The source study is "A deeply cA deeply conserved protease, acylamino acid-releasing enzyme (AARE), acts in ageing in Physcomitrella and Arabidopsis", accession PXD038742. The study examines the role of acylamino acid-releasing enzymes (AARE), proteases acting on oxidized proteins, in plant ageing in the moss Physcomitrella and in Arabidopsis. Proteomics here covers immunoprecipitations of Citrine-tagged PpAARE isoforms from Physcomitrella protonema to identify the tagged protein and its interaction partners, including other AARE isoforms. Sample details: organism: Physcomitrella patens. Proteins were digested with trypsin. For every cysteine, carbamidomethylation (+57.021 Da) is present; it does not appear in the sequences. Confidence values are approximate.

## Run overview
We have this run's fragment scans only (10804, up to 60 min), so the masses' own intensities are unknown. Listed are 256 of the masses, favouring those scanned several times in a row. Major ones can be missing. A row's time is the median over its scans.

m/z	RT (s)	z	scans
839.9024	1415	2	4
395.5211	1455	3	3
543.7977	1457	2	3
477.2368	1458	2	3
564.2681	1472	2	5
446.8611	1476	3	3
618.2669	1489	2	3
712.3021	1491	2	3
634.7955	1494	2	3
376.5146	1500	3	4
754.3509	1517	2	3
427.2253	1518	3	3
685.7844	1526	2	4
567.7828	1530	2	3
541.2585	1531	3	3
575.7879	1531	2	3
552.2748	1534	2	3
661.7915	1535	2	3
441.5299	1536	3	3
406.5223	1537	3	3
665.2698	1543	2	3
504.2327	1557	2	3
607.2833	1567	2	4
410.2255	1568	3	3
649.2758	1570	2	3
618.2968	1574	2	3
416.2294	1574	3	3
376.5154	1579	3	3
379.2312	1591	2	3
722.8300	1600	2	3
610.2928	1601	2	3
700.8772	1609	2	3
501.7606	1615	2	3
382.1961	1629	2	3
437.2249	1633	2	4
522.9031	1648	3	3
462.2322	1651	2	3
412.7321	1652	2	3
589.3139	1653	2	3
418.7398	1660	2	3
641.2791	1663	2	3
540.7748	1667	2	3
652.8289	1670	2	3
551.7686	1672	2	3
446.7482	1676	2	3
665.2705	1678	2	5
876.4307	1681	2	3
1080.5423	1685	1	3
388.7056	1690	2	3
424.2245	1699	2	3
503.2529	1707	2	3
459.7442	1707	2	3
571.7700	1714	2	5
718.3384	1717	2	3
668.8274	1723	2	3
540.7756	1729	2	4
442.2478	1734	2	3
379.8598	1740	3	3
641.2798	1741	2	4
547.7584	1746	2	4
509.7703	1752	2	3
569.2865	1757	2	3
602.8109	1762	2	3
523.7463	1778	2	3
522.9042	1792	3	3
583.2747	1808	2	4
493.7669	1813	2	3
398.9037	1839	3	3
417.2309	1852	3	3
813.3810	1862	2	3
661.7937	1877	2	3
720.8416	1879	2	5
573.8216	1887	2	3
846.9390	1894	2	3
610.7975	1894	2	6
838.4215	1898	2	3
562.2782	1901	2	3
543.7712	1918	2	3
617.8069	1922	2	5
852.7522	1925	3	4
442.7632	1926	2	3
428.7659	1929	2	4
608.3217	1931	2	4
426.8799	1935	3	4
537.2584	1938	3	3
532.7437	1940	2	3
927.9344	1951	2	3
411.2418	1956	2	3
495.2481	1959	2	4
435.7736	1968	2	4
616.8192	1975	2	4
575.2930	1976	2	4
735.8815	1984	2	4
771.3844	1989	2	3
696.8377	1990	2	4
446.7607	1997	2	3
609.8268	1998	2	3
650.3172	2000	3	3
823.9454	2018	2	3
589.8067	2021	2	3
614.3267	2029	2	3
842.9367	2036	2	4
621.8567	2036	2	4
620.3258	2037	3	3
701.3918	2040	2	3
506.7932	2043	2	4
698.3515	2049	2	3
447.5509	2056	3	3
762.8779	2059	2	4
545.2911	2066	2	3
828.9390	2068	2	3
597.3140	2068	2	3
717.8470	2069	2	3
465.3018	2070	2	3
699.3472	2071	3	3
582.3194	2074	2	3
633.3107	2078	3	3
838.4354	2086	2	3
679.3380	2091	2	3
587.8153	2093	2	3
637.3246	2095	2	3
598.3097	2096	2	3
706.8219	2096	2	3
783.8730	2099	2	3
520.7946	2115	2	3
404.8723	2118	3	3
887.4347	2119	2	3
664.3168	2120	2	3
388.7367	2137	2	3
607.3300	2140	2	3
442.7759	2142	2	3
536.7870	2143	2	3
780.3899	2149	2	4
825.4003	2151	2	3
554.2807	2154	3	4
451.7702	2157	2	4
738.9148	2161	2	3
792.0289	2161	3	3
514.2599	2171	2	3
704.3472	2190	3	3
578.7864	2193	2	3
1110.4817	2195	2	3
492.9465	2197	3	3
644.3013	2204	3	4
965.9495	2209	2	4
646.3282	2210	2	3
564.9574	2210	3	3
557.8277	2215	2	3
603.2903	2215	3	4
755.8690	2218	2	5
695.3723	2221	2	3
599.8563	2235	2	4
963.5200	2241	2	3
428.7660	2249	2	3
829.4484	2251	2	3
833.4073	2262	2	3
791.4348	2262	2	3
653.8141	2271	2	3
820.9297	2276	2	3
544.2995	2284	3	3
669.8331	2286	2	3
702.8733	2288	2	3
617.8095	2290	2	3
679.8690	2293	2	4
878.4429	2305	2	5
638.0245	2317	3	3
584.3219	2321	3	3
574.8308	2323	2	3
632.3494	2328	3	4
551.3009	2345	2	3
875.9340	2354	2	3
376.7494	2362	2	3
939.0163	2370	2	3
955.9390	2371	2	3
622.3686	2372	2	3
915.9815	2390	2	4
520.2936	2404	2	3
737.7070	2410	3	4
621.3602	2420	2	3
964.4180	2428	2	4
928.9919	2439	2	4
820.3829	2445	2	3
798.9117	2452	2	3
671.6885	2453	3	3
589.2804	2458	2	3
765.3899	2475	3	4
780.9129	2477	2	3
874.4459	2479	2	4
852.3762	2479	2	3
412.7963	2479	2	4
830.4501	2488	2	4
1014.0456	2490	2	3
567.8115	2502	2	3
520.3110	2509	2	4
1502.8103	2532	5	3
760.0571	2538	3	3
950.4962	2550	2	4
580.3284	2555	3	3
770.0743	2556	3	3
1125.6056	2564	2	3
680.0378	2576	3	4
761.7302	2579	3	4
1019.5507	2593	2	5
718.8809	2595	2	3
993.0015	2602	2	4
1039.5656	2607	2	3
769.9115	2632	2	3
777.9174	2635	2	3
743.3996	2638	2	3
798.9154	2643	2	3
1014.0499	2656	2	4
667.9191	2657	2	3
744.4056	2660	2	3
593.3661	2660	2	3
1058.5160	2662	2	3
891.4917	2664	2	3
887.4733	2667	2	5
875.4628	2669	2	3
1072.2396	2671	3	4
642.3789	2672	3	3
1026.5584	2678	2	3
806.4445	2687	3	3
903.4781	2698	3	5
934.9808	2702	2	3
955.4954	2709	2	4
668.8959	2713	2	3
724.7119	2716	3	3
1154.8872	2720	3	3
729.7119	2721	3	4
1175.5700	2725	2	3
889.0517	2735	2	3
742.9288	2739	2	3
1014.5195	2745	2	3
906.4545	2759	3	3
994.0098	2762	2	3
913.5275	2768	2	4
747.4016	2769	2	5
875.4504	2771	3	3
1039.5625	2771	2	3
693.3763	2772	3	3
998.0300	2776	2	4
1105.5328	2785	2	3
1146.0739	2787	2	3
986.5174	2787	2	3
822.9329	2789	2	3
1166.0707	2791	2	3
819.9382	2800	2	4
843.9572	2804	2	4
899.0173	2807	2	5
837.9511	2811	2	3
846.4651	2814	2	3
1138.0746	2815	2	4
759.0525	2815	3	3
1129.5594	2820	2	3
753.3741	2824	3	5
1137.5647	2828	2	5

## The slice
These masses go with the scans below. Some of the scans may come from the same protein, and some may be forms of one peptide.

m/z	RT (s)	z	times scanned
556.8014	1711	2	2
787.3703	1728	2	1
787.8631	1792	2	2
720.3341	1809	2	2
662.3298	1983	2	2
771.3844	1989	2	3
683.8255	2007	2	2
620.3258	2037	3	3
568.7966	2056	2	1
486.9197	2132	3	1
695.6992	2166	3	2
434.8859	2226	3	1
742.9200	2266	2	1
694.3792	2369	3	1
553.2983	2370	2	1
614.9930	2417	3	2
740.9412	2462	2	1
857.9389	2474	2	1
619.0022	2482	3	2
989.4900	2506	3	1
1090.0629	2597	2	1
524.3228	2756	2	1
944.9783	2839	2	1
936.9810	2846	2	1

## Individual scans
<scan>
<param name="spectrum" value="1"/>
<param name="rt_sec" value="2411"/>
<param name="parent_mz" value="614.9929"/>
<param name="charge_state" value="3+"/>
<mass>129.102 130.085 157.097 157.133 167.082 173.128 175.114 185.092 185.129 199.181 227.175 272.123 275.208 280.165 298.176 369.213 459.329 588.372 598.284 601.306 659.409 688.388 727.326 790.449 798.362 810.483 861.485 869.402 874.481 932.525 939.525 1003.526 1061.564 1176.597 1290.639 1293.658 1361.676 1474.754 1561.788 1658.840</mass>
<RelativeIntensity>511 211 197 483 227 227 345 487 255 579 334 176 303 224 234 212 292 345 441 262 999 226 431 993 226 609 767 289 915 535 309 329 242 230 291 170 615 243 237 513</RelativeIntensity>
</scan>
Labelled peaks: 659.409 is y6; 790.449 is y7; 861.485 is y8; 1361.676 is y13; 932.525 is y9; 1658.840 is y16; 129.102 is y1-H2O; 185.092 is int PS; 157.133 is a2; 598.284 is int PSLAND; 588.372 is y5; 275.208 is y2; 459.329 is y4; 1290.639 is y12; 185.129 is b2; 1474.754 is y14; 1061.564 is y10; 1561.788 is y15; 298.176 is int PSL; 1176.597 is y11; 167.082 is int PS-H2O; 280.165 is int PSL-H2O; 369.213 is b4; 130.085 is y1-NH3; 157.097 is int PS-CO; 272.123 is int EAA
Call: IAPSLANDEAAMAEAIKK, 99%

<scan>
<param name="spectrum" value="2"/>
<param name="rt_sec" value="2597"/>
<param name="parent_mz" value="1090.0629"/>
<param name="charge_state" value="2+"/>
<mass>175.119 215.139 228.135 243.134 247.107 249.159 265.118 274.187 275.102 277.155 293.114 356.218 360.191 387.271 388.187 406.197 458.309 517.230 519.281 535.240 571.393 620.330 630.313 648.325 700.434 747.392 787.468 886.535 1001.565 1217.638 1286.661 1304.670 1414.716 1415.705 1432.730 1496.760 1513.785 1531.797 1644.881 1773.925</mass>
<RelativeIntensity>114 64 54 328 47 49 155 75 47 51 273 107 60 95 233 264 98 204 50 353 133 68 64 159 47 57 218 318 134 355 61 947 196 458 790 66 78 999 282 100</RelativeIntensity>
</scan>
Labelled peaks: 1531.797 is y14; 1304.670 is y12; 1432.730 is y13; 1415.705 is y13-NH3; 1217.638 is y11; 535.240 is b4; 243.134 is int LE; 886.535 is y8; 1644.881 is y15; 293.114 is b2; 406.197 is b3; 388.187 is b3-H2O; 787.468 is y7; 517.230 is b4-H2O; 1414.716 is y13-H2O; 648.325 is b5; 265.118 is a2; 1001.565 is y9; 571.393 is y5; 175.119 is y1; 356.218 is int LEI; 1773.925 is y16; 458.309 is y4; 387.271 is y3; 1513.785 is y14-H2O; 274.187 is y2; 620.330 is a5; 630.313 is b5-H2O; 215.139 is int LE-CO; 1286.661 is y12-H2O; 747.392 is b6; 228.135 is int VQ; 277.155 is int YL; 519.281 is int YLEI; 249.159 is int YL-CO; 700.434 is y6; 275.102 is b2-H2O
Call: EYLEIVQSESDVSELAIVR, 99%

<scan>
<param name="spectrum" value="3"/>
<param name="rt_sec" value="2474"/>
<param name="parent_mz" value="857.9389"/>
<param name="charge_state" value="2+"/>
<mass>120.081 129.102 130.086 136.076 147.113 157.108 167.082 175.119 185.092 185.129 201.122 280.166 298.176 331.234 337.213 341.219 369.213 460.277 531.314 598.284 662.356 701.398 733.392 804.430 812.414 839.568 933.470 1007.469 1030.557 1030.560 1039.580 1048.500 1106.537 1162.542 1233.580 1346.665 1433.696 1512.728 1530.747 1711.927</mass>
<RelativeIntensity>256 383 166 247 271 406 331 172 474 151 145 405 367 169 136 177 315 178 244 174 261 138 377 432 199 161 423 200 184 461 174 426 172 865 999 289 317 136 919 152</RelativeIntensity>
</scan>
Against scan 1, the neutral mass is about 128.09 Da lighter. Recurring here: that scan's b2 and b4. Shifted by that mass: that scan's y2 to 147.113 (y1 here), y4 to 331.234 (y3 here), y5 to 460.277 (y4 here), y6 to 531.314 (y5 here), y7 to 662.356 (y6 here).
Labelled peaks: 1233.580 is y12; 1530.747 is y15; 1162.542 is y11; 185.092 is int PS; 804.430 is y8; 1048.500 is y10; 933.470 is y9; 280.166 is int PSL-H2O; 129.102 is y1-H2O; 733.392 is y7; 298.176 is int PSL; 167.082 is int PS-H2O; 1433.696 is y14; 369.213 is b4; 1346.665 is y13; 147.113 is y1; 662.356 is y6; 531.314 is y5; 460.277 is y4; 341.219 is a4; 598.284 is int PSLAND; 331.234 is y3; 130.086 is y1-NH3; 185.129 is b2; 201.122 is int SL; 1512.728 is y15-H2O
Call: IAPSLANDEAAMAEAIK, 99%

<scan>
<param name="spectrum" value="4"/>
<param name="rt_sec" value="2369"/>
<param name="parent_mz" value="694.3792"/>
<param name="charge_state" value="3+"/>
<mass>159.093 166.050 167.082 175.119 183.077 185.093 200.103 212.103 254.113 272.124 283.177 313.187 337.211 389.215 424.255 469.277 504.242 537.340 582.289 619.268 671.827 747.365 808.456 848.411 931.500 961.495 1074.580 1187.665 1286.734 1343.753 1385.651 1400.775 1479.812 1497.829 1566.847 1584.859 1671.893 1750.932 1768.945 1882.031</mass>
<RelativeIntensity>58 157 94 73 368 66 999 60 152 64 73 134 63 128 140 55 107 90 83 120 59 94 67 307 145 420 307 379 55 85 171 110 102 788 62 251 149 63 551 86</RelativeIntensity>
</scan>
Labelled peaks: 200.103 is b2; 1497.829 is y15; 1768.945 is y18; 961.495 is y9; 1187.665 is y11; 183.077 is b2-NH3; 1074.580 is y10; 848.411 is y8; 1584.859 is y16; 254.113 is int PSS-H2O; 1671.893 is y17; 424.255 is int PGGVL; 313.187 is b3; 389.215 is y4; 619.268 is y6; 1400.775 is y14; 504.242 is y5; 1479.812 is y15-H2O; 167.082 is int PS-H2O; 747.365 is y7; 537.340 is int PGGVLI; 1882.031 is y19; 1343.753 is y13; 185.093 is int PS; 272.124 is int PSS; 1750.932 is y18-H2O; 1566.847 is y16-H2O; 212.103 is int PGG; 1286.734 is y12
Call: AQLPSSPGGVLILTKDDGNAK, 99%

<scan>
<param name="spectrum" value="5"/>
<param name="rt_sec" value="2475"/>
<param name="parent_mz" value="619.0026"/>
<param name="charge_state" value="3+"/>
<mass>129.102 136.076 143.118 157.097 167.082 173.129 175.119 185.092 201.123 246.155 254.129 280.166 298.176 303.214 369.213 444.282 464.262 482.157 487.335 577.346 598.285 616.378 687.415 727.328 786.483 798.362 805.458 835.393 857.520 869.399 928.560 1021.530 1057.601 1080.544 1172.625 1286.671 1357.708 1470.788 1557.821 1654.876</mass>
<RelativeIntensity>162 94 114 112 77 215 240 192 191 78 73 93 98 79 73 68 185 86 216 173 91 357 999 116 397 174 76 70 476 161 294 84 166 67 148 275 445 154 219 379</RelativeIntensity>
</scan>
Labelled peaks: 687.415 is y6; 857.520 is y8; 1357.708 is y13; 786.483 is y7; 1654.876 is y16; 616.378 is y5; 928.560 is y9; 1286.671 is y12; 175.119 is y1; 1557.821 is y15; 487.335 is y4; 173.129 is a2; 185.092 is int SP; 201.123 is b2; 1057.601 is y10; 1470.788 is y14; 1172.625 is y11; 157.097 is int SP-CO; 298.176 is b3; 280.166 is b3-H2O; 598.285 is int PSLAND; 303.214 is y2; 167.082 is int SP-H2O; 369.213 is int PSLA
Call: ISPSLANDEAAVAEAIKR, 99%

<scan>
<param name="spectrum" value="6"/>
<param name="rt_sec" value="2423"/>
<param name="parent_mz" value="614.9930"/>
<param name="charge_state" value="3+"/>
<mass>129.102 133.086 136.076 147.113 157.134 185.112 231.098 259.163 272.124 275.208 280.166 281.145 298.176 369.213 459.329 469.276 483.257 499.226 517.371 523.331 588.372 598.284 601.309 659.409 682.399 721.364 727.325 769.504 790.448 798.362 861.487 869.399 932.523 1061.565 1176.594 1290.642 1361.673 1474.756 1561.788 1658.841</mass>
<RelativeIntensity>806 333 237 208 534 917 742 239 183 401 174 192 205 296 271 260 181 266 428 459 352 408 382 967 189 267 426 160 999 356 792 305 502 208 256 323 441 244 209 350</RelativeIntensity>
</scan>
Same precursor as scan 1 and at about the same time. Shared peaks include that scan's y9, y10, y11, y12, y13, y14, y15 and y16.
Labelled peaks: 790.448 is y7; 659.409 is y6; 129.102 is y1-H2O; 861.487 is y8; 157.134 is a2; 932.523 is y9; 1361.673 is y13; 598.284 is int PSLAND; 275.208 is y2; 588.372 is y5; 1658.841 is y16; 1290.642 is y12; 369.213 is b4; 459.329 is y4; 1176.594 is y11; 1474.756 is y14; 1561.788 is y15; 1061.565 is y10; 147.113 is y1; 298.176 is int PSL; 272.124 is int EAA; 483.257 is int PSLAN; 280.166 is int PSL-H2O
Call: IAPSLANDEAAMAEAIKK, 99%

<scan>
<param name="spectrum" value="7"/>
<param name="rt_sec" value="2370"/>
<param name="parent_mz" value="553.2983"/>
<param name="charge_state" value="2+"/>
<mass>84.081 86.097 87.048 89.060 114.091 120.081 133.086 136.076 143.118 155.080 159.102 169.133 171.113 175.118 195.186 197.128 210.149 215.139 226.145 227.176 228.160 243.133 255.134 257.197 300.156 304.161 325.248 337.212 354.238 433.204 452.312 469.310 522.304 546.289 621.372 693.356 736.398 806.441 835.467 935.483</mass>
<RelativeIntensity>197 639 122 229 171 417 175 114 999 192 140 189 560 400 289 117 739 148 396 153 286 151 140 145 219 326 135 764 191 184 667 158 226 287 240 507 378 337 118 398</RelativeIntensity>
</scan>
Labelled peaks: 143.118 is a2; 86.097 is immonium L/I; 171.113 is b2; 693.356 is y5; 120.081 is immonium F; 175.118 is y1; 935.483 is y7; 806.441 is y6; 304.161 is y2; 546.289 is y4; 300.156 is b3; 433.204 is y3; 243.133 is int EL; 215.139 is int EL-CO
Call: AVELFLEER, 99%

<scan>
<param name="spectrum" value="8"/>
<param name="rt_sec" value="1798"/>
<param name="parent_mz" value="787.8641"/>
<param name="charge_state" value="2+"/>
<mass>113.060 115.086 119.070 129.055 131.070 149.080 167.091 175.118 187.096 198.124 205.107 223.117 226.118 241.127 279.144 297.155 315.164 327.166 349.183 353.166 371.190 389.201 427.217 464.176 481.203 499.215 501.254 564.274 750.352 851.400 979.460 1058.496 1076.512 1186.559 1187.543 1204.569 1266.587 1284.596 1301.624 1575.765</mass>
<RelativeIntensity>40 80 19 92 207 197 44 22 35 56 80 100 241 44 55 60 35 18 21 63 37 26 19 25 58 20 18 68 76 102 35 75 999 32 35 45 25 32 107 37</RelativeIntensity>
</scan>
Labelled peaks: 1076.512 is y9; 226.118 is int PQ; 1301.624 is y11; 851.400 is y7; 750.352 is y6; 1058.496 is y9-H2O; 564.274 is y5; 481.203 is b5-H2O; 198.124 is int PQ-CO; 1204.569 is y10; 1187.543 is y10-NH3; 979.460 is y8; 1284.596 is y11-NH3; 1186.559 is y10-H2O; 175.118 is y1; 349.183 is y3; 499.215 is b5; 327.166 is int TPQ
Call: N(deam)GTPQPQTWSQSSR, 90%

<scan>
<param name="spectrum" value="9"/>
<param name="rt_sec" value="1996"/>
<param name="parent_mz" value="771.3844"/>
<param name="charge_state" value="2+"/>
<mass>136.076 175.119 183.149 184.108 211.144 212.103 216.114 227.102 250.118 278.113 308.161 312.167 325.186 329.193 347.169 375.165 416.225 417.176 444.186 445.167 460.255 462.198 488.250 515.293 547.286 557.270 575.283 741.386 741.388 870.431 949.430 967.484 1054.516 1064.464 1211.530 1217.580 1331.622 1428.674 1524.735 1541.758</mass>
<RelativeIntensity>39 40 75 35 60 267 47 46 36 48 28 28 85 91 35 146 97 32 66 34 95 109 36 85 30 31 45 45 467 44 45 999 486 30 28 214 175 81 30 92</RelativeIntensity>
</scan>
Labelled peaks: 967.484 is y9; 1054.516 is y10; 741.388 is y7; 212.103 is int PN; 1217.580 is y11; 1331.622 is y12; 375.165 is int PNY; 462.198 is int PNYS; 416.225 is y4; 460.255 is a4; 1541.758 is p; 329.193 is y3; 325.186 is b3; 515.293 is y5; 1428.674 is y13; 183.149 is a2; 211.144 is b2; 278.113 is int NY; 227.102 is int PE; 575.283 is b5; 870.431 is y8; 175.119 is y1; 136.076 is immonium Y; 250.118 is int NY-CO; 488.250 is b4; 184.108 is int PN-CO; 557.270 is b5-H2O; 547.286 is a5; 312.167 is y3-NH3; 308.161 is b3-NH3
Call: LPNYSPEPEVSPGR, 99%

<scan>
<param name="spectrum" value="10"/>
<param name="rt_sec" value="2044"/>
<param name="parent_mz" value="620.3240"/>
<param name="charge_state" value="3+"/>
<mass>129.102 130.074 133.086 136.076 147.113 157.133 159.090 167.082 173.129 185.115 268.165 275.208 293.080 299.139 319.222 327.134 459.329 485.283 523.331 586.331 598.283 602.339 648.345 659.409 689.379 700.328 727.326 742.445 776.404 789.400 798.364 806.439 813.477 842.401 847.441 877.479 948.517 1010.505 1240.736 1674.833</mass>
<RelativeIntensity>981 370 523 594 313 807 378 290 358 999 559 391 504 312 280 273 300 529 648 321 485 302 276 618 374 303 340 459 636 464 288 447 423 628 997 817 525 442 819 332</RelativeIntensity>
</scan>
Compared with scan 6, this peptide measures about 15.99 Da heavier. Shared peaks include scan 6's y1, y2, y4 and y6. Shifted by that mass: that scan's y7 to 806.439, y8 to 877.479, y9 to 948.517, y16 to 1674.833.
Labelled peaks: 129.102 is y1-H2O; 877.479 is y8; 157.133 is a2; 659.409 is y6; 948.517 is y9; 598.283 is int PSLAND; 789.400 is y15 2+; 742.445 is y7-CH4SO; 806.439 is y7; 813.477 is y8-CH4SO; 275.208 is y2; 1674.833 is y16; 147.113 is y1; 459.329 is y4
Call: IAPSLANDEAAM(ox)AEAIKK, 99%

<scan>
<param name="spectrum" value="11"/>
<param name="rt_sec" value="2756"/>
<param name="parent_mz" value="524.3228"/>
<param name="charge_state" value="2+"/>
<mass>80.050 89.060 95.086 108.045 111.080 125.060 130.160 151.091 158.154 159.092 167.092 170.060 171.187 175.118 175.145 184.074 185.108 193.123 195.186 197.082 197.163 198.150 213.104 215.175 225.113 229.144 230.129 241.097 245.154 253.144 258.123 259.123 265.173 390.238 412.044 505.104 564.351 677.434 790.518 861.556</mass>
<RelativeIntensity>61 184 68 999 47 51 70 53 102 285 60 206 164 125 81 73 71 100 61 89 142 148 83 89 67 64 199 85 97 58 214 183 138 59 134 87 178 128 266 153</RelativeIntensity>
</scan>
Labelled peaks: 159.092 is immonium W; 790.518 is y6; 258.123 is b2; 230.129 is a2; 564.351 is y4; 861.556 is y7; 677.434 is y5; 175.118 is y1; 390.238 is int LLY
Call: WALLYLLR, 99%

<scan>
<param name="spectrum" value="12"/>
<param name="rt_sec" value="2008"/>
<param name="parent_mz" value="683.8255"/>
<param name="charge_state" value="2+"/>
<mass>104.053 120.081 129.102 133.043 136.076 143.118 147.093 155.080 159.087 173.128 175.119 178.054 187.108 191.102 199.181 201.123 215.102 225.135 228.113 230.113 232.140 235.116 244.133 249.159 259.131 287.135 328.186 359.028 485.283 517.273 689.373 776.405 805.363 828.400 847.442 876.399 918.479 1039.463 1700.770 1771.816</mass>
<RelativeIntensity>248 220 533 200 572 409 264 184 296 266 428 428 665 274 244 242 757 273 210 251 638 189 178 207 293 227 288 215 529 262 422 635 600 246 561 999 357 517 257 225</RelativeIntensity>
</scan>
Labelled peaks: 876.399 is y8; 215.102 is b2; 187.108 is a2; 232.140 is y2; 805.363 is y7; 136.076 is immonium Y; 1039.463 is y9; 175.119 is y1; 328.186 is b3; 517.273 is y5; 133.043 is immonium C(cam)
Call: DVLYACQGIDGR, 99%

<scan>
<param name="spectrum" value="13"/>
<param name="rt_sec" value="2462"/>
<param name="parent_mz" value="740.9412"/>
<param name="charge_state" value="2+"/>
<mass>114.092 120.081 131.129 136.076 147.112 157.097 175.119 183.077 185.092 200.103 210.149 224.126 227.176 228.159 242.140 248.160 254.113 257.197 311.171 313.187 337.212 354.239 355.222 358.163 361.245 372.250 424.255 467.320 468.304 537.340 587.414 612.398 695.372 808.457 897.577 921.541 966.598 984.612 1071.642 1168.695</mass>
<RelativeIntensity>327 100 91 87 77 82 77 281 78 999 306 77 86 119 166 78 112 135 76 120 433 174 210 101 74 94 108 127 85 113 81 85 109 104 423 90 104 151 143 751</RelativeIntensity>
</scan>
Relative to scan 4, this peptide measures about 600.25 Da lighter. Recurring here: that scan's b2 and b3. Moved by the same mass: scan 4's y7 to 147.112 (y1 here), y8 to 248.160 (y2 here), y9 to 361.245 (y3 here), y11 to 587.414 (y5 here), y15 to 897.577 (y9 here).
Labelled peaks: 200.103 is b2; 1168.695 is y12; 897.577 is y9; 183.077 is b2-NH3; 984.612 is y10; 1071.642 is y11; 313.187 is b3; 537.340 is int PGGVLI; 424.255 is int PGGVL; 966.598 is y10-H2O; 227.176 is int LI; 157.097 is int GV; 587.414 is y5; 185.092 is int PS; 248.160 is y2; 147.112 is y1; 311.171 is int PGGV; 361.245 is y3
Call: AQLPSSPGGVLILTK, 99%

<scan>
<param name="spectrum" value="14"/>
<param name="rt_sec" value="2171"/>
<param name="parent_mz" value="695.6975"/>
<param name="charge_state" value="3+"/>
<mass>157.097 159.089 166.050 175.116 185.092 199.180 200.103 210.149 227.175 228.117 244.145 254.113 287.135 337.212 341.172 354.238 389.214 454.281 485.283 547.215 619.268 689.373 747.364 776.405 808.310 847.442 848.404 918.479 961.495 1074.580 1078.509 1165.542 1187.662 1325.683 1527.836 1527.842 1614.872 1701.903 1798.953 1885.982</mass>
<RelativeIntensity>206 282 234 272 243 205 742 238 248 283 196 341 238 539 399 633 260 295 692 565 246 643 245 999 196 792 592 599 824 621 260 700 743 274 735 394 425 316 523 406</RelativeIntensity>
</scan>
Labelled peaks: 961.495 is y9; 1187.662 is y11; 200.103 is b2; 1527.836 is y15; 1074.580 is y10; 848.404 is y8; 1798.953 is y18; 1614.872 is y16; 1885.982 is y19; 1701.903 is y17; 389.214 is y4; 619.268 is y6; 747.364 is y7; 287.135 is b3
Call: AQSPSSPSGVLILTKDDGNAK, 99%

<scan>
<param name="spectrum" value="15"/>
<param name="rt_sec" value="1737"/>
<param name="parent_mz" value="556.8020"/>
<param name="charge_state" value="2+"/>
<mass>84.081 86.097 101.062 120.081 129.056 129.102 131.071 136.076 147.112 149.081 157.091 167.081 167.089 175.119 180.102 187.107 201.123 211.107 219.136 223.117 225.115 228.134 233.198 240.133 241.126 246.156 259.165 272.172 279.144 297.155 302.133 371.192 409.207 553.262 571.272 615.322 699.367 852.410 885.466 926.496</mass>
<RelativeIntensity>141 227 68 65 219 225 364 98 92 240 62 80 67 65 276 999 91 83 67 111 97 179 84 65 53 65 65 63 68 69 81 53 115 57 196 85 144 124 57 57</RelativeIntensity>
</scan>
Labelled peaks: 187.107 is y2; 86.097 is immonium L/I; 571.272 is int PSIGTD; 228.134 is b2; 84.081 is immonium K-NH3; 211.107 is b2-NH3; 302.133 is y3; 926.496 is b9; 885.466 is y9
Call: VQKPSIGTDPA, 90%

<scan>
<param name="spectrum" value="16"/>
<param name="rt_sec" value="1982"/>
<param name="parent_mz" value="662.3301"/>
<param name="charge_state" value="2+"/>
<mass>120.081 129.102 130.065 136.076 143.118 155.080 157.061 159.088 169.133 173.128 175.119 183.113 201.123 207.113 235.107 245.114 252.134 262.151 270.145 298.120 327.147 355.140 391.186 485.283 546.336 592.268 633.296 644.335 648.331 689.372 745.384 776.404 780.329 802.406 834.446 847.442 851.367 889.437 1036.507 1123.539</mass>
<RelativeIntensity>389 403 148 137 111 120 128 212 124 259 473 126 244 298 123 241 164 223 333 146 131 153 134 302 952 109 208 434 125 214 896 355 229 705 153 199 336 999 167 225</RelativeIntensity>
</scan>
Labelled peaks: 889.437 is y9; 745.384 is y7; 802.406 is y8; 175.119 is y1; 120.081 is immonium F; 270.145 is b3-H2O; 207.113 is int SF-CO; 173.128 is a2; 201.123 is b2; 1123.539 is y11; 262.151 is y2; 1036.507 is y10; 183.113 is b2-H2O; 648.331 is y6; 235.107 is int SF; 155.080 is int GP
Call: LSSFSGPGSIESR, 99%

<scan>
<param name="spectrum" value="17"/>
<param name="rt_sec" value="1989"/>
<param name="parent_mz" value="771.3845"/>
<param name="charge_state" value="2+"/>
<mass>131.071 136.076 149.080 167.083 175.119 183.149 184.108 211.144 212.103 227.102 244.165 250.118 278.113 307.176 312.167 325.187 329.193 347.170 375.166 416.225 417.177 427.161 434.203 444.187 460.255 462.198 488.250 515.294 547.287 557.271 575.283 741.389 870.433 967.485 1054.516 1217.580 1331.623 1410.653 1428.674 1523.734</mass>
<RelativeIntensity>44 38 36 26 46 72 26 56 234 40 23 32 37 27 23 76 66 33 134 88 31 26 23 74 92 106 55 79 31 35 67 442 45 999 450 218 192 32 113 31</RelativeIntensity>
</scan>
The same precursor as scan 9 and at about the same time. Shared peaks include that scan's y5, y7, y8, y9, y10, y11, y12 and y13.
Labelled peaks: 967.485 is y9; 1054.516 is y10; 741.389 is y7; 212.103 is int PN; 1217.580 is y11; 1331.623 is y12; 375.166 is int PNY; 1428.674 is y13; 462.198 is int PNYS; 460.255 is a4; 416.225 is y4; 515.294 is y5; 325.187 is b3; 183.149 is a2; 575.283 is b5; 329.193 is y3; 211.144 is b2; 488.250 is b4; 175.119 is y1; 870.433 is y8; 227.102 is int PE; 136.076 is immonium Y; 278.113 is int NY; 557.271 is b5-H2O; 250.118 is int NY-CO; 1410.653 is y13-H2O; 547.287 is a5; 307.176 is b3-H2O; 184.108 is int PN-CO; 312.167 is y3-NH3
Call: LPNYSPEPEVSPGR, 99%

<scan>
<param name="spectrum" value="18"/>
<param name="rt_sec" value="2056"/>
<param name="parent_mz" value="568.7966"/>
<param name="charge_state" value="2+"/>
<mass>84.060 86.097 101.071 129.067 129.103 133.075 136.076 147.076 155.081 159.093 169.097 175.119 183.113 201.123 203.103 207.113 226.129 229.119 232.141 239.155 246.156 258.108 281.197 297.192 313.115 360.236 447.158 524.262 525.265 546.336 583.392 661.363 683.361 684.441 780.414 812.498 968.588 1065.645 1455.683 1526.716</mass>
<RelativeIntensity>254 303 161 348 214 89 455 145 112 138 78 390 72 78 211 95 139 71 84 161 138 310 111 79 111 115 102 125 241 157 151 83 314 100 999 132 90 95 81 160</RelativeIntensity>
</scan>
Labelled peaks: 780.414 is y7; 175.119 is y1; 129.067 is b2; 683.361 is y6; 258.108 is b3; 101.071 is a2; 159.093 is immonium W; 232.141 is y2
Call: GAEVPPAWPGR, 99%

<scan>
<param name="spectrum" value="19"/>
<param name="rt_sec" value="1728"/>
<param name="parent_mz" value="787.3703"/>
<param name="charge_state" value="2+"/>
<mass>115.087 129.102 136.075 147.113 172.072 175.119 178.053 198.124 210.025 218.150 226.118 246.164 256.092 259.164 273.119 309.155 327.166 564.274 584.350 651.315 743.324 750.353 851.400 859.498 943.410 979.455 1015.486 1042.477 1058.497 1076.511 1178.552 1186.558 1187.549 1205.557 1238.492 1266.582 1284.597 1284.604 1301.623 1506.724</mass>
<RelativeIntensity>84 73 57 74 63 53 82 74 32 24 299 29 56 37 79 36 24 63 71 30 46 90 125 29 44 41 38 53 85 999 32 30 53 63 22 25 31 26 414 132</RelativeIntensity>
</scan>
Relative to scan 8, this peptide measures about 0.99 Da lighter. Shared peaks include scan 8's y1, y5, y6, y7, y8, y9 and y11.
Labelled peaks: 1076.511 is y9; 1301.623 is y11; 226.118 is int PQ; 851.400 is y7; 750.353 is y6; 1058.497 is y9-H2O; 273.119 is b3; 198.124 is int PQ-CO; 564.274 is y5; 172.072 is b2; 256.092 is b3-NH3; 175.119 is y1; 1187.549 is y10-NH3; 979.455 is y8; 309.155 is int TPQ-H2O; 1284.597 is y11-NH3; 1186.558 is y10-H2O; 651.315 is y11 2+; 327.166 is int TPQ
Call: NGTPQPQTWSQSSR, 99%

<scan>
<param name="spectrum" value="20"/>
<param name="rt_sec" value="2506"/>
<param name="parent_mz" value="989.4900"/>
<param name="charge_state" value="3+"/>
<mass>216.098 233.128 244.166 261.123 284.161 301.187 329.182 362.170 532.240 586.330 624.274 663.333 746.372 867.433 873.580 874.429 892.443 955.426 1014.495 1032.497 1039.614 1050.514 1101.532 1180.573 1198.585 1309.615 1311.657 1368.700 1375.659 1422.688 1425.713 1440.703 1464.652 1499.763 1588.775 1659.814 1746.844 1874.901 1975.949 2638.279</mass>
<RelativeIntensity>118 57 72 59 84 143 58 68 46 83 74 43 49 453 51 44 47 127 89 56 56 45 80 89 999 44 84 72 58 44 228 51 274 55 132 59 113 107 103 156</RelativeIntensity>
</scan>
Labelled peaks: 1198.585 is y11; 867.433 is y8; 1425.713 is y14; 2638.279 is y26; 301.187 is a4; 1588.775 is y15; 216.098 is b3; 1746.844 is y17; 1874.901 is y19; 1975.949 is y20; 1014.495 is y9; 1180.573 is y11-H2O; 1101.532 is y10; 624.274 is int PSNSTH; 1368.700 is y13; 244.166 is y2; 362.170 is int PYT; 261.123 is int PY; 1659.814 is y16; 329.182 is b4; 233.128 is y4-NH3 2+; 663.333 is int PYTSTL
Call: GSAIPYTSTLTGASAYGGLPSFPSNSTHPK, 99%

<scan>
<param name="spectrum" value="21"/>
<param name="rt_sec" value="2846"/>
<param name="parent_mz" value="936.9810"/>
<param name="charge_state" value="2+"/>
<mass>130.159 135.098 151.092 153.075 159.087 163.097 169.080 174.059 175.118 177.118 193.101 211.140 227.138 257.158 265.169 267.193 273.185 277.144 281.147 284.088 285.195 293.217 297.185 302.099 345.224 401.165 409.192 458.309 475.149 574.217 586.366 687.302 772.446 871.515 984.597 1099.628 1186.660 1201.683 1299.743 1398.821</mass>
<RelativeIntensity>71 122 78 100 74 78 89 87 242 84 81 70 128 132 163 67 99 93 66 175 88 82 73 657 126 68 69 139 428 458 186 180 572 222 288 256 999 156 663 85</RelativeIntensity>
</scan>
Labelled peaks: 1186.660 is y10; 1299.743 is y11; 302.099 is int EGD; 772.446 is y6; 574.217 is b5; 475.149 is b4; 984.597 is y8; 1099.628 is y9; 175.118 is y1; 871.515 is y7; 586.366 is y5; 687.302 is b6; 284.088 is int EGD-H2O; 458.309 is y4; 257.158 is y2-NH3; 345.224 is y3; 174.059 is b1; 1398.821 is y12; 401.165 is int EGDV
Call: (ac)-MEGDVISDLVWQLAVR, 99%

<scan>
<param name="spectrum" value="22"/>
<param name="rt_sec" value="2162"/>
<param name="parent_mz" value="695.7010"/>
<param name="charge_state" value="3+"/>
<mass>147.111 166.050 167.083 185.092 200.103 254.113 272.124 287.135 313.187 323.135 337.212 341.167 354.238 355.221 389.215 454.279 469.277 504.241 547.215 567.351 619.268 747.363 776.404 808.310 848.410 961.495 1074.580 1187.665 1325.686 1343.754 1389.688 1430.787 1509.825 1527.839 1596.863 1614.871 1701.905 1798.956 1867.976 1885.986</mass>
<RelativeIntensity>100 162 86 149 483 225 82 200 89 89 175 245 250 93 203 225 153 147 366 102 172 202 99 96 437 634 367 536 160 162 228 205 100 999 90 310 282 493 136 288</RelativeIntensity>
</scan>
Same precursor as scan 14 and at about the same time. The peaks in common include scan 14's y9, y10, y11, y15, y16, y17, y18 and y19.
Labelled peaks: 1527.839 is y15; 961.495 is y9; 1187.665 is y11; 1798.956 is y18; 200.103 is b2; 848.410 is y8; 1074.580 is y10; 1614.871 is y16; 1885.986 is y19; 1701.905 is y17; 254.113 is int SPS-H2O; 1430.787 is y14; 389.215 is y4; 747.363 is y7; 287.135 is b3; 619.268 is y6; 1343.754 is y13; 185.092 is int SP; 504.241 is y5; 567.351 is int PSGVLI; 147.111 is y1; 1509.825 is y15-H2O; 1596.863 is y16-H2O; 167.083 is int SP-H2O; 272.124 is int SPS
Call: AQSPSSPSGVLILTKDDGNAK, 99%

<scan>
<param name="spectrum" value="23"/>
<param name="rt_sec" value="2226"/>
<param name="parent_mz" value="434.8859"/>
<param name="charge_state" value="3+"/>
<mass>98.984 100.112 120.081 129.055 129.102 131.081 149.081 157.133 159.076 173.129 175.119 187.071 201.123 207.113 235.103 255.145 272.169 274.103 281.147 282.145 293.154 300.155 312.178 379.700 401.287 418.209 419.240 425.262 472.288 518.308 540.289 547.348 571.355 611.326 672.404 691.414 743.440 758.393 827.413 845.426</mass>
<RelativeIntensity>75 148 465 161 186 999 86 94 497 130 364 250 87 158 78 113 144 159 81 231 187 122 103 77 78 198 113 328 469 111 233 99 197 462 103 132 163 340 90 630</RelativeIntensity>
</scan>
Labelled peaks: 131.081 is a2; 845.426 is y7; 159.076 is b2; 120.081 is immonium F; 611.326 is y5; 175.119 is y1; 758.393 is y6; 425.262 is y3; 187.071 is int AD; 540.289 is y4; 274.103 is b3; 173.129 is int LS-CO; 300.155 is int DAL; 312.178 is y2; 827.413 is y7-H2O; 201.123 is int LS; 379.700 is y6 2+
Call: SADALSFADLHR, 99%

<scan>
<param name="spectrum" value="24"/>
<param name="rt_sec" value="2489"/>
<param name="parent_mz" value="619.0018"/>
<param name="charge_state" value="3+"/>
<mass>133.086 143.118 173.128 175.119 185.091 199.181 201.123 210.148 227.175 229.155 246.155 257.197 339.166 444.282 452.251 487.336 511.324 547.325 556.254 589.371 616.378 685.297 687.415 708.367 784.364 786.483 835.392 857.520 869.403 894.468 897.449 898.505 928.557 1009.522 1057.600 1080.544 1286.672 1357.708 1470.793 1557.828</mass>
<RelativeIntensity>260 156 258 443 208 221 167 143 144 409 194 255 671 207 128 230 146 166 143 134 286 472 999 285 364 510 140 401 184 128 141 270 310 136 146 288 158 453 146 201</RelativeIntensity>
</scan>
The same precursor as scan 5 and at about the same time. Recurring here: that scan's y7, y8, y9, y10, y12, y13, y14 and y15.
Labelled peaks: 687.415 is y6; 786.483 is y7; 1357.708 is y13; 175.119 is y1; 857.520 is y8; 928.557 is y9; 616.378 is y5; 173.128 is a2; 487.336 is y4; 185.091 is int SP; 1557.828 is y15; 201.123 is b2; 1286.672 is y12; 1470.793 is y14; 1057.600 is y10
Call: ISPSLANDEAAVAEAIKR, 99%

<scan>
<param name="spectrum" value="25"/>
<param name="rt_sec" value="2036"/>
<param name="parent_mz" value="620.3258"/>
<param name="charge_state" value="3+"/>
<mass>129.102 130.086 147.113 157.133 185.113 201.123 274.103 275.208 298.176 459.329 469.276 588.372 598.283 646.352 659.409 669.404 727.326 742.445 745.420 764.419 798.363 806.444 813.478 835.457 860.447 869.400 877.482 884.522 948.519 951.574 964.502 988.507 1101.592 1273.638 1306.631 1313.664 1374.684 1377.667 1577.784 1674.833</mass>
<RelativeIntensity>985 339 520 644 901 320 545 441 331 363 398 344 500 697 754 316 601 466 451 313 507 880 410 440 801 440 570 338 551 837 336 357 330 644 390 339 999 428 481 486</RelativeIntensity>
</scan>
Same precursor as scan 10 and at about the same time. Recurring here: that scan's y1, y2, y4, y6, y7, y8, y9 and y16.
Labelled peaks: 129.102 is y1-H2O; 806.444 is y7; 860.447 is y8-NH3; 659.409 is y6; 157.133 is a2; 877.482 is y8; 948.519 is y9; 147.113 is y1; 598.283 is int PSLAND; 1674.833 is y16; 1577.784 is y15; 742.445 is y7-CH4SO; 275.208 is y2; 1377.667 is y13; 813.478 is y8-CH4SO; 1306.631 is y12; 459.329 is y4; 588.372 is y5; 130.086 is y1-NH3; 1313.664 is y13-CH4SO; 884.522 is y9-CH4SO; 298.176 is int PSL
Call: IAPSLANDEAAM(ox)AEAIKK, 99%

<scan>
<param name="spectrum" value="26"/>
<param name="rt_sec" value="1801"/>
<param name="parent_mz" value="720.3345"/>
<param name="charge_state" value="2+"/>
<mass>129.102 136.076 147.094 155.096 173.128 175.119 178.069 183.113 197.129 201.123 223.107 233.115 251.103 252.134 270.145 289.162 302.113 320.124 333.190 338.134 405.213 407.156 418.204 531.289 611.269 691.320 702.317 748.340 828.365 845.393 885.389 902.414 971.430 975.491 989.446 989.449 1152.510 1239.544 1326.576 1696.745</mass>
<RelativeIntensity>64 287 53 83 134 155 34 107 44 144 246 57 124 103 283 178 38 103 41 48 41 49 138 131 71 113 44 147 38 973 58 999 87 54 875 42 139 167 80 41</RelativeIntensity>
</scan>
Labelled peaks: 902.414 is y8; 845.393 is y7; 989.446 is y9; 136.076 is immonium Y; 270.145 is b3-H2O; 223.107 is int SY-CO; 289.162 is y2; 1239.544 is y11; 175.119 is y1; 748.340 is y6; 201.123 is b2; 1152.510 is y10; 418.204 is y3; 173.128 is a2; 531.289 is y4; 251.103 is int SY; 691.320 is y5; 183.113 is b2-H2O; 320.124 is int SSY-H2O; 971.430 is y9-H2O; 1326.576 is y12; 611.269 is y11-H2O 2+; 885.389 is y8-NH3; 338.134 is int SSY; 828.365 is y7-NH3
Call: LSSYSGPGCIENR, 99%

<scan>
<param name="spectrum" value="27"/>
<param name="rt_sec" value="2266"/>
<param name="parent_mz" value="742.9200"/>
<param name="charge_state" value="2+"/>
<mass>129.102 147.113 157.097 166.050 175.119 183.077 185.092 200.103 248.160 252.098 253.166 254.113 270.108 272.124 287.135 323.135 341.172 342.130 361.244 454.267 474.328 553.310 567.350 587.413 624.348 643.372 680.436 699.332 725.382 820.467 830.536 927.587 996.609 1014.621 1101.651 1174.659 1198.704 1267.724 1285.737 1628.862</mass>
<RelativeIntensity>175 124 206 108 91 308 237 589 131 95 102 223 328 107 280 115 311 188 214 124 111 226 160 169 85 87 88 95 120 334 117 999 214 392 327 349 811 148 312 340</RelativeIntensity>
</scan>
Relative to scan 14, this peptide measures about 600.25 Da lighter. The peaks in common include that scan's b2 and b3. Shifted by that mass: scan 14's y7 to 147.113 (y1 here), y8 to 248.160 (y2 here), y9 to 361.244 (y3 here), y10 to 474.328 (y4 here), y11 to 587.413 (y5 here).
Labelled peaks: 927.587 is y9; 1198.704 is y12; 200.103 is b2; 1014.621 is y10; 270.108 is b3-NH3; 1101.651 is y11; 1285.737 is y13; 183.077 is b2-NH3; 287.135 is b3; 185.092 is int SP; 254.113 is int SPS-H2O; 361.244 is y3; 996.609 is y10-H2O; 157.097 is int GV; 129.102 is y1-H2O; 587.413 is y5; 567.350 is int PSGVLI; 1267.724 is y13-H2O; 248.160 is y2; 147.113 is y1; 454.267 is int PSGVL; 830.536 is y8; 474.328 is y4; 272.124 is int SPS; 643.372 is y13 2+
Call: AQSPSSPSGVLILTK, 99%
Apparently also in the isolation window: GPDVEVPEDLPKEPVAPPPSR, charge 3, m/z 742.39; its peaks: 175.119 is y1; 553.310 is y5; 624.348 is y6; 820.467 is y8; 1174.659 is y11; 1628.862 is y15

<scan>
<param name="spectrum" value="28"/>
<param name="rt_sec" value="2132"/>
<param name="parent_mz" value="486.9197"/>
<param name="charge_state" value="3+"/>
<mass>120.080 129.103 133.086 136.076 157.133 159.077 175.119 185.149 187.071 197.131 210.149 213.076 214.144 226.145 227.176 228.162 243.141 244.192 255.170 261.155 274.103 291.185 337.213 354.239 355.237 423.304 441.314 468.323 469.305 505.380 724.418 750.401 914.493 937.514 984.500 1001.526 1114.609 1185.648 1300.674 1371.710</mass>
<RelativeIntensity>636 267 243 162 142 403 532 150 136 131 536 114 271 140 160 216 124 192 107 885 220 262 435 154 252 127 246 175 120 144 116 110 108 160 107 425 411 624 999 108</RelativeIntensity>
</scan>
Relative to scan 23, the neutral mass is about 156.10 Da heavier. Recurring here: that scan's b2, b3 and y1. Shifted by that mass: that scan's y6 to 914.493 (y7 here), y7 to 1001.526 (y8 here).
Labelled peaks: 1300.674 is y11; 120.080 is immonium F; 1185.648 is y10; 175.119 is y1; 1001.526 is y8; 1114.609 is y9; 159.077 is b2; 291.185 is y4 2+; 274.103 is b3; 187.071 is int AD; 750.401 is y6-NH3; 1371.710 is y12; 914.493 is y7; 984.500 is y8-NH3
Call: SADALSFADLHRR, 99%

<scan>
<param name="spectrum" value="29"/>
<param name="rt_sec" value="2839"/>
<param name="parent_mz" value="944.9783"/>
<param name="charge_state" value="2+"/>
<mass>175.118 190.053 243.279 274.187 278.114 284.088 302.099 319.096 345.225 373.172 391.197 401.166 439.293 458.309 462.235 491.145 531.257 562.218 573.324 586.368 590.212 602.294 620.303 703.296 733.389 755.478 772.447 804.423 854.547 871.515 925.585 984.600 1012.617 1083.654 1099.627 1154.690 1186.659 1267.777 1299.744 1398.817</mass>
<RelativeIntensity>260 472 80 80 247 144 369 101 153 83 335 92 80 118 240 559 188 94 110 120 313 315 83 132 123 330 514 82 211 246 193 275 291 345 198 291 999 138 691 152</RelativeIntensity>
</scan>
Compared with scan 21, the neutral mass is about 15.99 Da heavier. The peaks in common include scan 21's y5, y6, y7, y8, y9, y10, y11 and y12. Moved by the same mass: that scan's b1 to 190.053, b4 to 491.145, b5 to 590.212, b6 to 703.296.
Labelled peaks: 1186.659 is y10; 1299.744 is y11; 491.145 is b4; 772.447 is y6; 190.053 is b1; 302.099 is int EGD; 590.212 is b5; 984.600 is y8; 175.118 is y1; 871.515 is y7; 1099.627 is y9; 345.225 is y3; 1398.817 is y12; 284.088 is int EGD-H2O; 703.296 is b6; 586.368 is y5; 458.309 is y4; 319.096 is b2; 562.218 is a5; 401.166 is int EGDV; 274.187 is y2
Call: (ac)-M(ox)EGDVISDLVWQLAVR, 99%

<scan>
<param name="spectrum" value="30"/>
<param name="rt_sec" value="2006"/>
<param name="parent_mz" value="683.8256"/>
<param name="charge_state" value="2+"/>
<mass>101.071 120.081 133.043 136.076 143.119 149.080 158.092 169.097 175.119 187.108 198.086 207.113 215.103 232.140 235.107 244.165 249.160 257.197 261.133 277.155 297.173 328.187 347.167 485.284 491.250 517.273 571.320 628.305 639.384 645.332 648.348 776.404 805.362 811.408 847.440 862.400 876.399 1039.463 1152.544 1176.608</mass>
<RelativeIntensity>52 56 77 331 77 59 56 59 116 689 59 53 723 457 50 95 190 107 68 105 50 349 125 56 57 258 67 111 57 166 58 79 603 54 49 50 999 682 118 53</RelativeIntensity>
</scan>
Same precursor as scan 12 and at about the same time. Recurring here: that scan's b2, b3, y1, y2, y5, y7, y8 and y9.
Labelled peaks: 876.399 is y8; 215.103 is b2; 187.108 is a2; 1039.463 is y9; 805.362 is y7; 232.140 is y2; 328.187 is b3; 136.076 is immonium Y; 517.273 is y5; 249.160 is int LY-CO; 645.332 is y6; 347.167 is y3; 1152.544 is y10; 175.119 is y1; 628.305 is y6-NH3; 277.155 is int LY; 133.043 is immonium C(cam); 491.250 is b4; 158.092 is y1-NH3; 207.113 is int YA-CO; 101.071 is immonium Q; 235.107 is int YA
Call: DVLYACQGIDGR, 99%

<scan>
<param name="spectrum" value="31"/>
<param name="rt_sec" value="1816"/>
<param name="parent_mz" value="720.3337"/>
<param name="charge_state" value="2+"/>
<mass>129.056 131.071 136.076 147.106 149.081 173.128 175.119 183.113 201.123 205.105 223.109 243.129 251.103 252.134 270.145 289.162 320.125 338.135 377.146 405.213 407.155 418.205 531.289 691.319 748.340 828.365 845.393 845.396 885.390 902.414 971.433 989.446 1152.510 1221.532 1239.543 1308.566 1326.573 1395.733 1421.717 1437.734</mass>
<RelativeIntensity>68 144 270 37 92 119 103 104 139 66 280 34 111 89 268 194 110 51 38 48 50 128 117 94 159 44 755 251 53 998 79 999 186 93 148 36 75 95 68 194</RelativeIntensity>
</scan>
Same precursor as scan 26 and at about the same time. Recurring here: scan 26's y5, y6, y7, y8, y9, y10, y11 and y12.
Labelled peaks: 989.446 is y9; 902.414 is y8; 845.393 is y7; 223.109 is int SY-CO; 136.076 is immonium Y; 270.145 is b3-H2O; 289.162 is y2; 1152.510 is y10; 748.340 is y6; 1239.543 is y11; 201.123 is b2; 418.205 is y3; 173.128 is a2; 531.289 is y4; 251.103 is int SY; 320.125 is int SSY-H2O; 183.113 is b2-H2O; 175.119 is y1; 691.319 is y5; 1221.532 is y11-H2O; 971.433 is y9-H2O; 1326.573 is y12; 885.390 is y8-NH3; 338.135 is int SSY; 828.365 is y7-NH3; 1308.566 is y12-H2O
Call: LSSYSGPGCIENR, 99%

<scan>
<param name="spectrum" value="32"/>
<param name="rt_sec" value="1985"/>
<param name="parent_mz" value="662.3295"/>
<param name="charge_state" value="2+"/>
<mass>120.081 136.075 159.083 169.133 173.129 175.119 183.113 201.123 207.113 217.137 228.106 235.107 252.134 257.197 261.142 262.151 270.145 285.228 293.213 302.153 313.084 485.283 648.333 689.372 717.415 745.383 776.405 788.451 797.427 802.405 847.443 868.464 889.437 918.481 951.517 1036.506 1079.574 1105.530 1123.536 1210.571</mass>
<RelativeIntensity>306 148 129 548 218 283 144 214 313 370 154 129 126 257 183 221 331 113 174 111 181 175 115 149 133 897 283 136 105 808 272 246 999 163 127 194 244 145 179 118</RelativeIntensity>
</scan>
The same precursor as scan 16 and at about the same time. Shared peaks include that scan's y1, y2, y6, y7, y8, y9, y10 and y11.
Labelled peaks: 889.437 is y9; 745.383 is y7; 802.405 is y8; 270.145 is b3-H2O; 207.113 is int SF-CO; 120.081 is immonium F; 175.119 is y1; 262.151 is y2; 173.129 is a2; 201.123 is b2; 1036.506 is y10; 1123.536 is y11; 1105.530 is y11-H2O; 183.113 is b2-H2O; 235.107 is int SF; 1210.571 is y12; 648.333 is y6
Call: LSSFSGPGSIESR, 99%

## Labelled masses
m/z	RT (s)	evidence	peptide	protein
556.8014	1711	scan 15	VQKPSIGTDPA	a variant or close relative of Uncharacterized protein (A0A2K1IVI0)
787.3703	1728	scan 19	NGTPQPQTWSQSSR	Uncharacterized protein (A0A2K1IVI0)
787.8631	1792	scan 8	N(deam)GTPQPQTWSQSSR	Uncharacterized protein (A0A2K1IVI0)
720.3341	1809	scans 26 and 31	LSSYSGPGCIENR	Uncharacterized protein (A0A2K1IVI0)
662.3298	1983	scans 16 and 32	LSSFSGPGSIESR	a variant or close relative of Uncharacterized protein (A0A2K1IVI0)
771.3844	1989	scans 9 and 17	LPNYSPEPEVSPGR	Uncharacterized protein (A0A2K1IVI0)
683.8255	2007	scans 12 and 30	DVLYACQGIDGR	Uncharacterized protein (A0A2K1IVI0)
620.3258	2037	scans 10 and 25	IAPSLANDEAAM(ox)AEAIKK	Uncharacterized protein (A0A2K1IVI0)
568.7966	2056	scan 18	GAEVPPAWPGR	1-deoxy-D-xylulose-5-phosphate reductoisomerase (A0A7I4CS27)
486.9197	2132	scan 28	SADALSFADLHRR	Uncharacterized protein (A0A2K1IVI0)
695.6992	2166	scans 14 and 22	AQSPSSPSGVLILTKDDGNAK	Uncharacterized protein (A0A2K1IVI0)
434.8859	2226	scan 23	SADALSFADLHR	Uncharacterized protein (A0A2K1IVI0)
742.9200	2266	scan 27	AQSPSSPSGVLILTK	Uncharacterized protein (A0A2K1IVI0)
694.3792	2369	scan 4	AQLPSSPGGVLILTKDDGNAK	a variant or close relative of Uncharacterized protein (A0A2K1IVI0)
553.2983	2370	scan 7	AVELFLEER	1-deoxy-D-xylulose-5-phosphate reductoisomerase (A0A7I4CS27)
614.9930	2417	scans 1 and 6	IAPSLANDEAAMAEAIKK	Uncharacterized protein (A0A2K1IVI0)
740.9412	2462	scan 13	AQLPSSPGGVLILTK	a variant or close relative of Uncharacterized protein (A0A2K1IVI0)
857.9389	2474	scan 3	IAPSLANDEAAMAEAIK	Uncharacterized protein (A0A2K1IVI0)
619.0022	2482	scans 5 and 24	ISPSLANDEAAVAEAIKR	a variant or close relative of Uncharacterized protein (A0A2K1IVI0)
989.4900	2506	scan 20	GSAIPYTSTLTGASAYGGLPSFPSNSTHPK	Uncharacterized protein (A0A2K1IVI0)
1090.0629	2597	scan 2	EYLEIVQSESDVSELAIVR	Uncharacterized protein (A0A2K1IVI0)
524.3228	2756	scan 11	WALLYLLR	Uncharacterized protein (A0A2K1IVI0)
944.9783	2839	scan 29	(ac)-M(ox)EGDVISDLVWQLAVR	Uncharacterized protein (A0A2K1IVI0)
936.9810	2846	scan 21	(ac)-MEGDVISDLVWQLAVR	Uncharacterized protein (A0A2K1IVI0)

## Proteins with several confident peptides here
- Scans 1, 2, 3, 4, 5, 6, 8, 9, 10, 11, 12, 13, 14, 15, 16, 17, 19, 20, 21, 22, 23, 24, 25, 26, 27, 28, 29, 30, 31 and 32: 19 peptides of Uncharacterized protein (LOC112273014, A0A2K1IVI0, Physcomitrium patens) or of its close relatives.
- Scans 7 and 18: 2 peptides of 1-deoxy-D-xylulose-5-phosphate reductoisomerase (LOC112276996, A0A7I4CS27, Physcomitrium patens). These scans cover residues 65-75 and 421-429 of its 485 residues.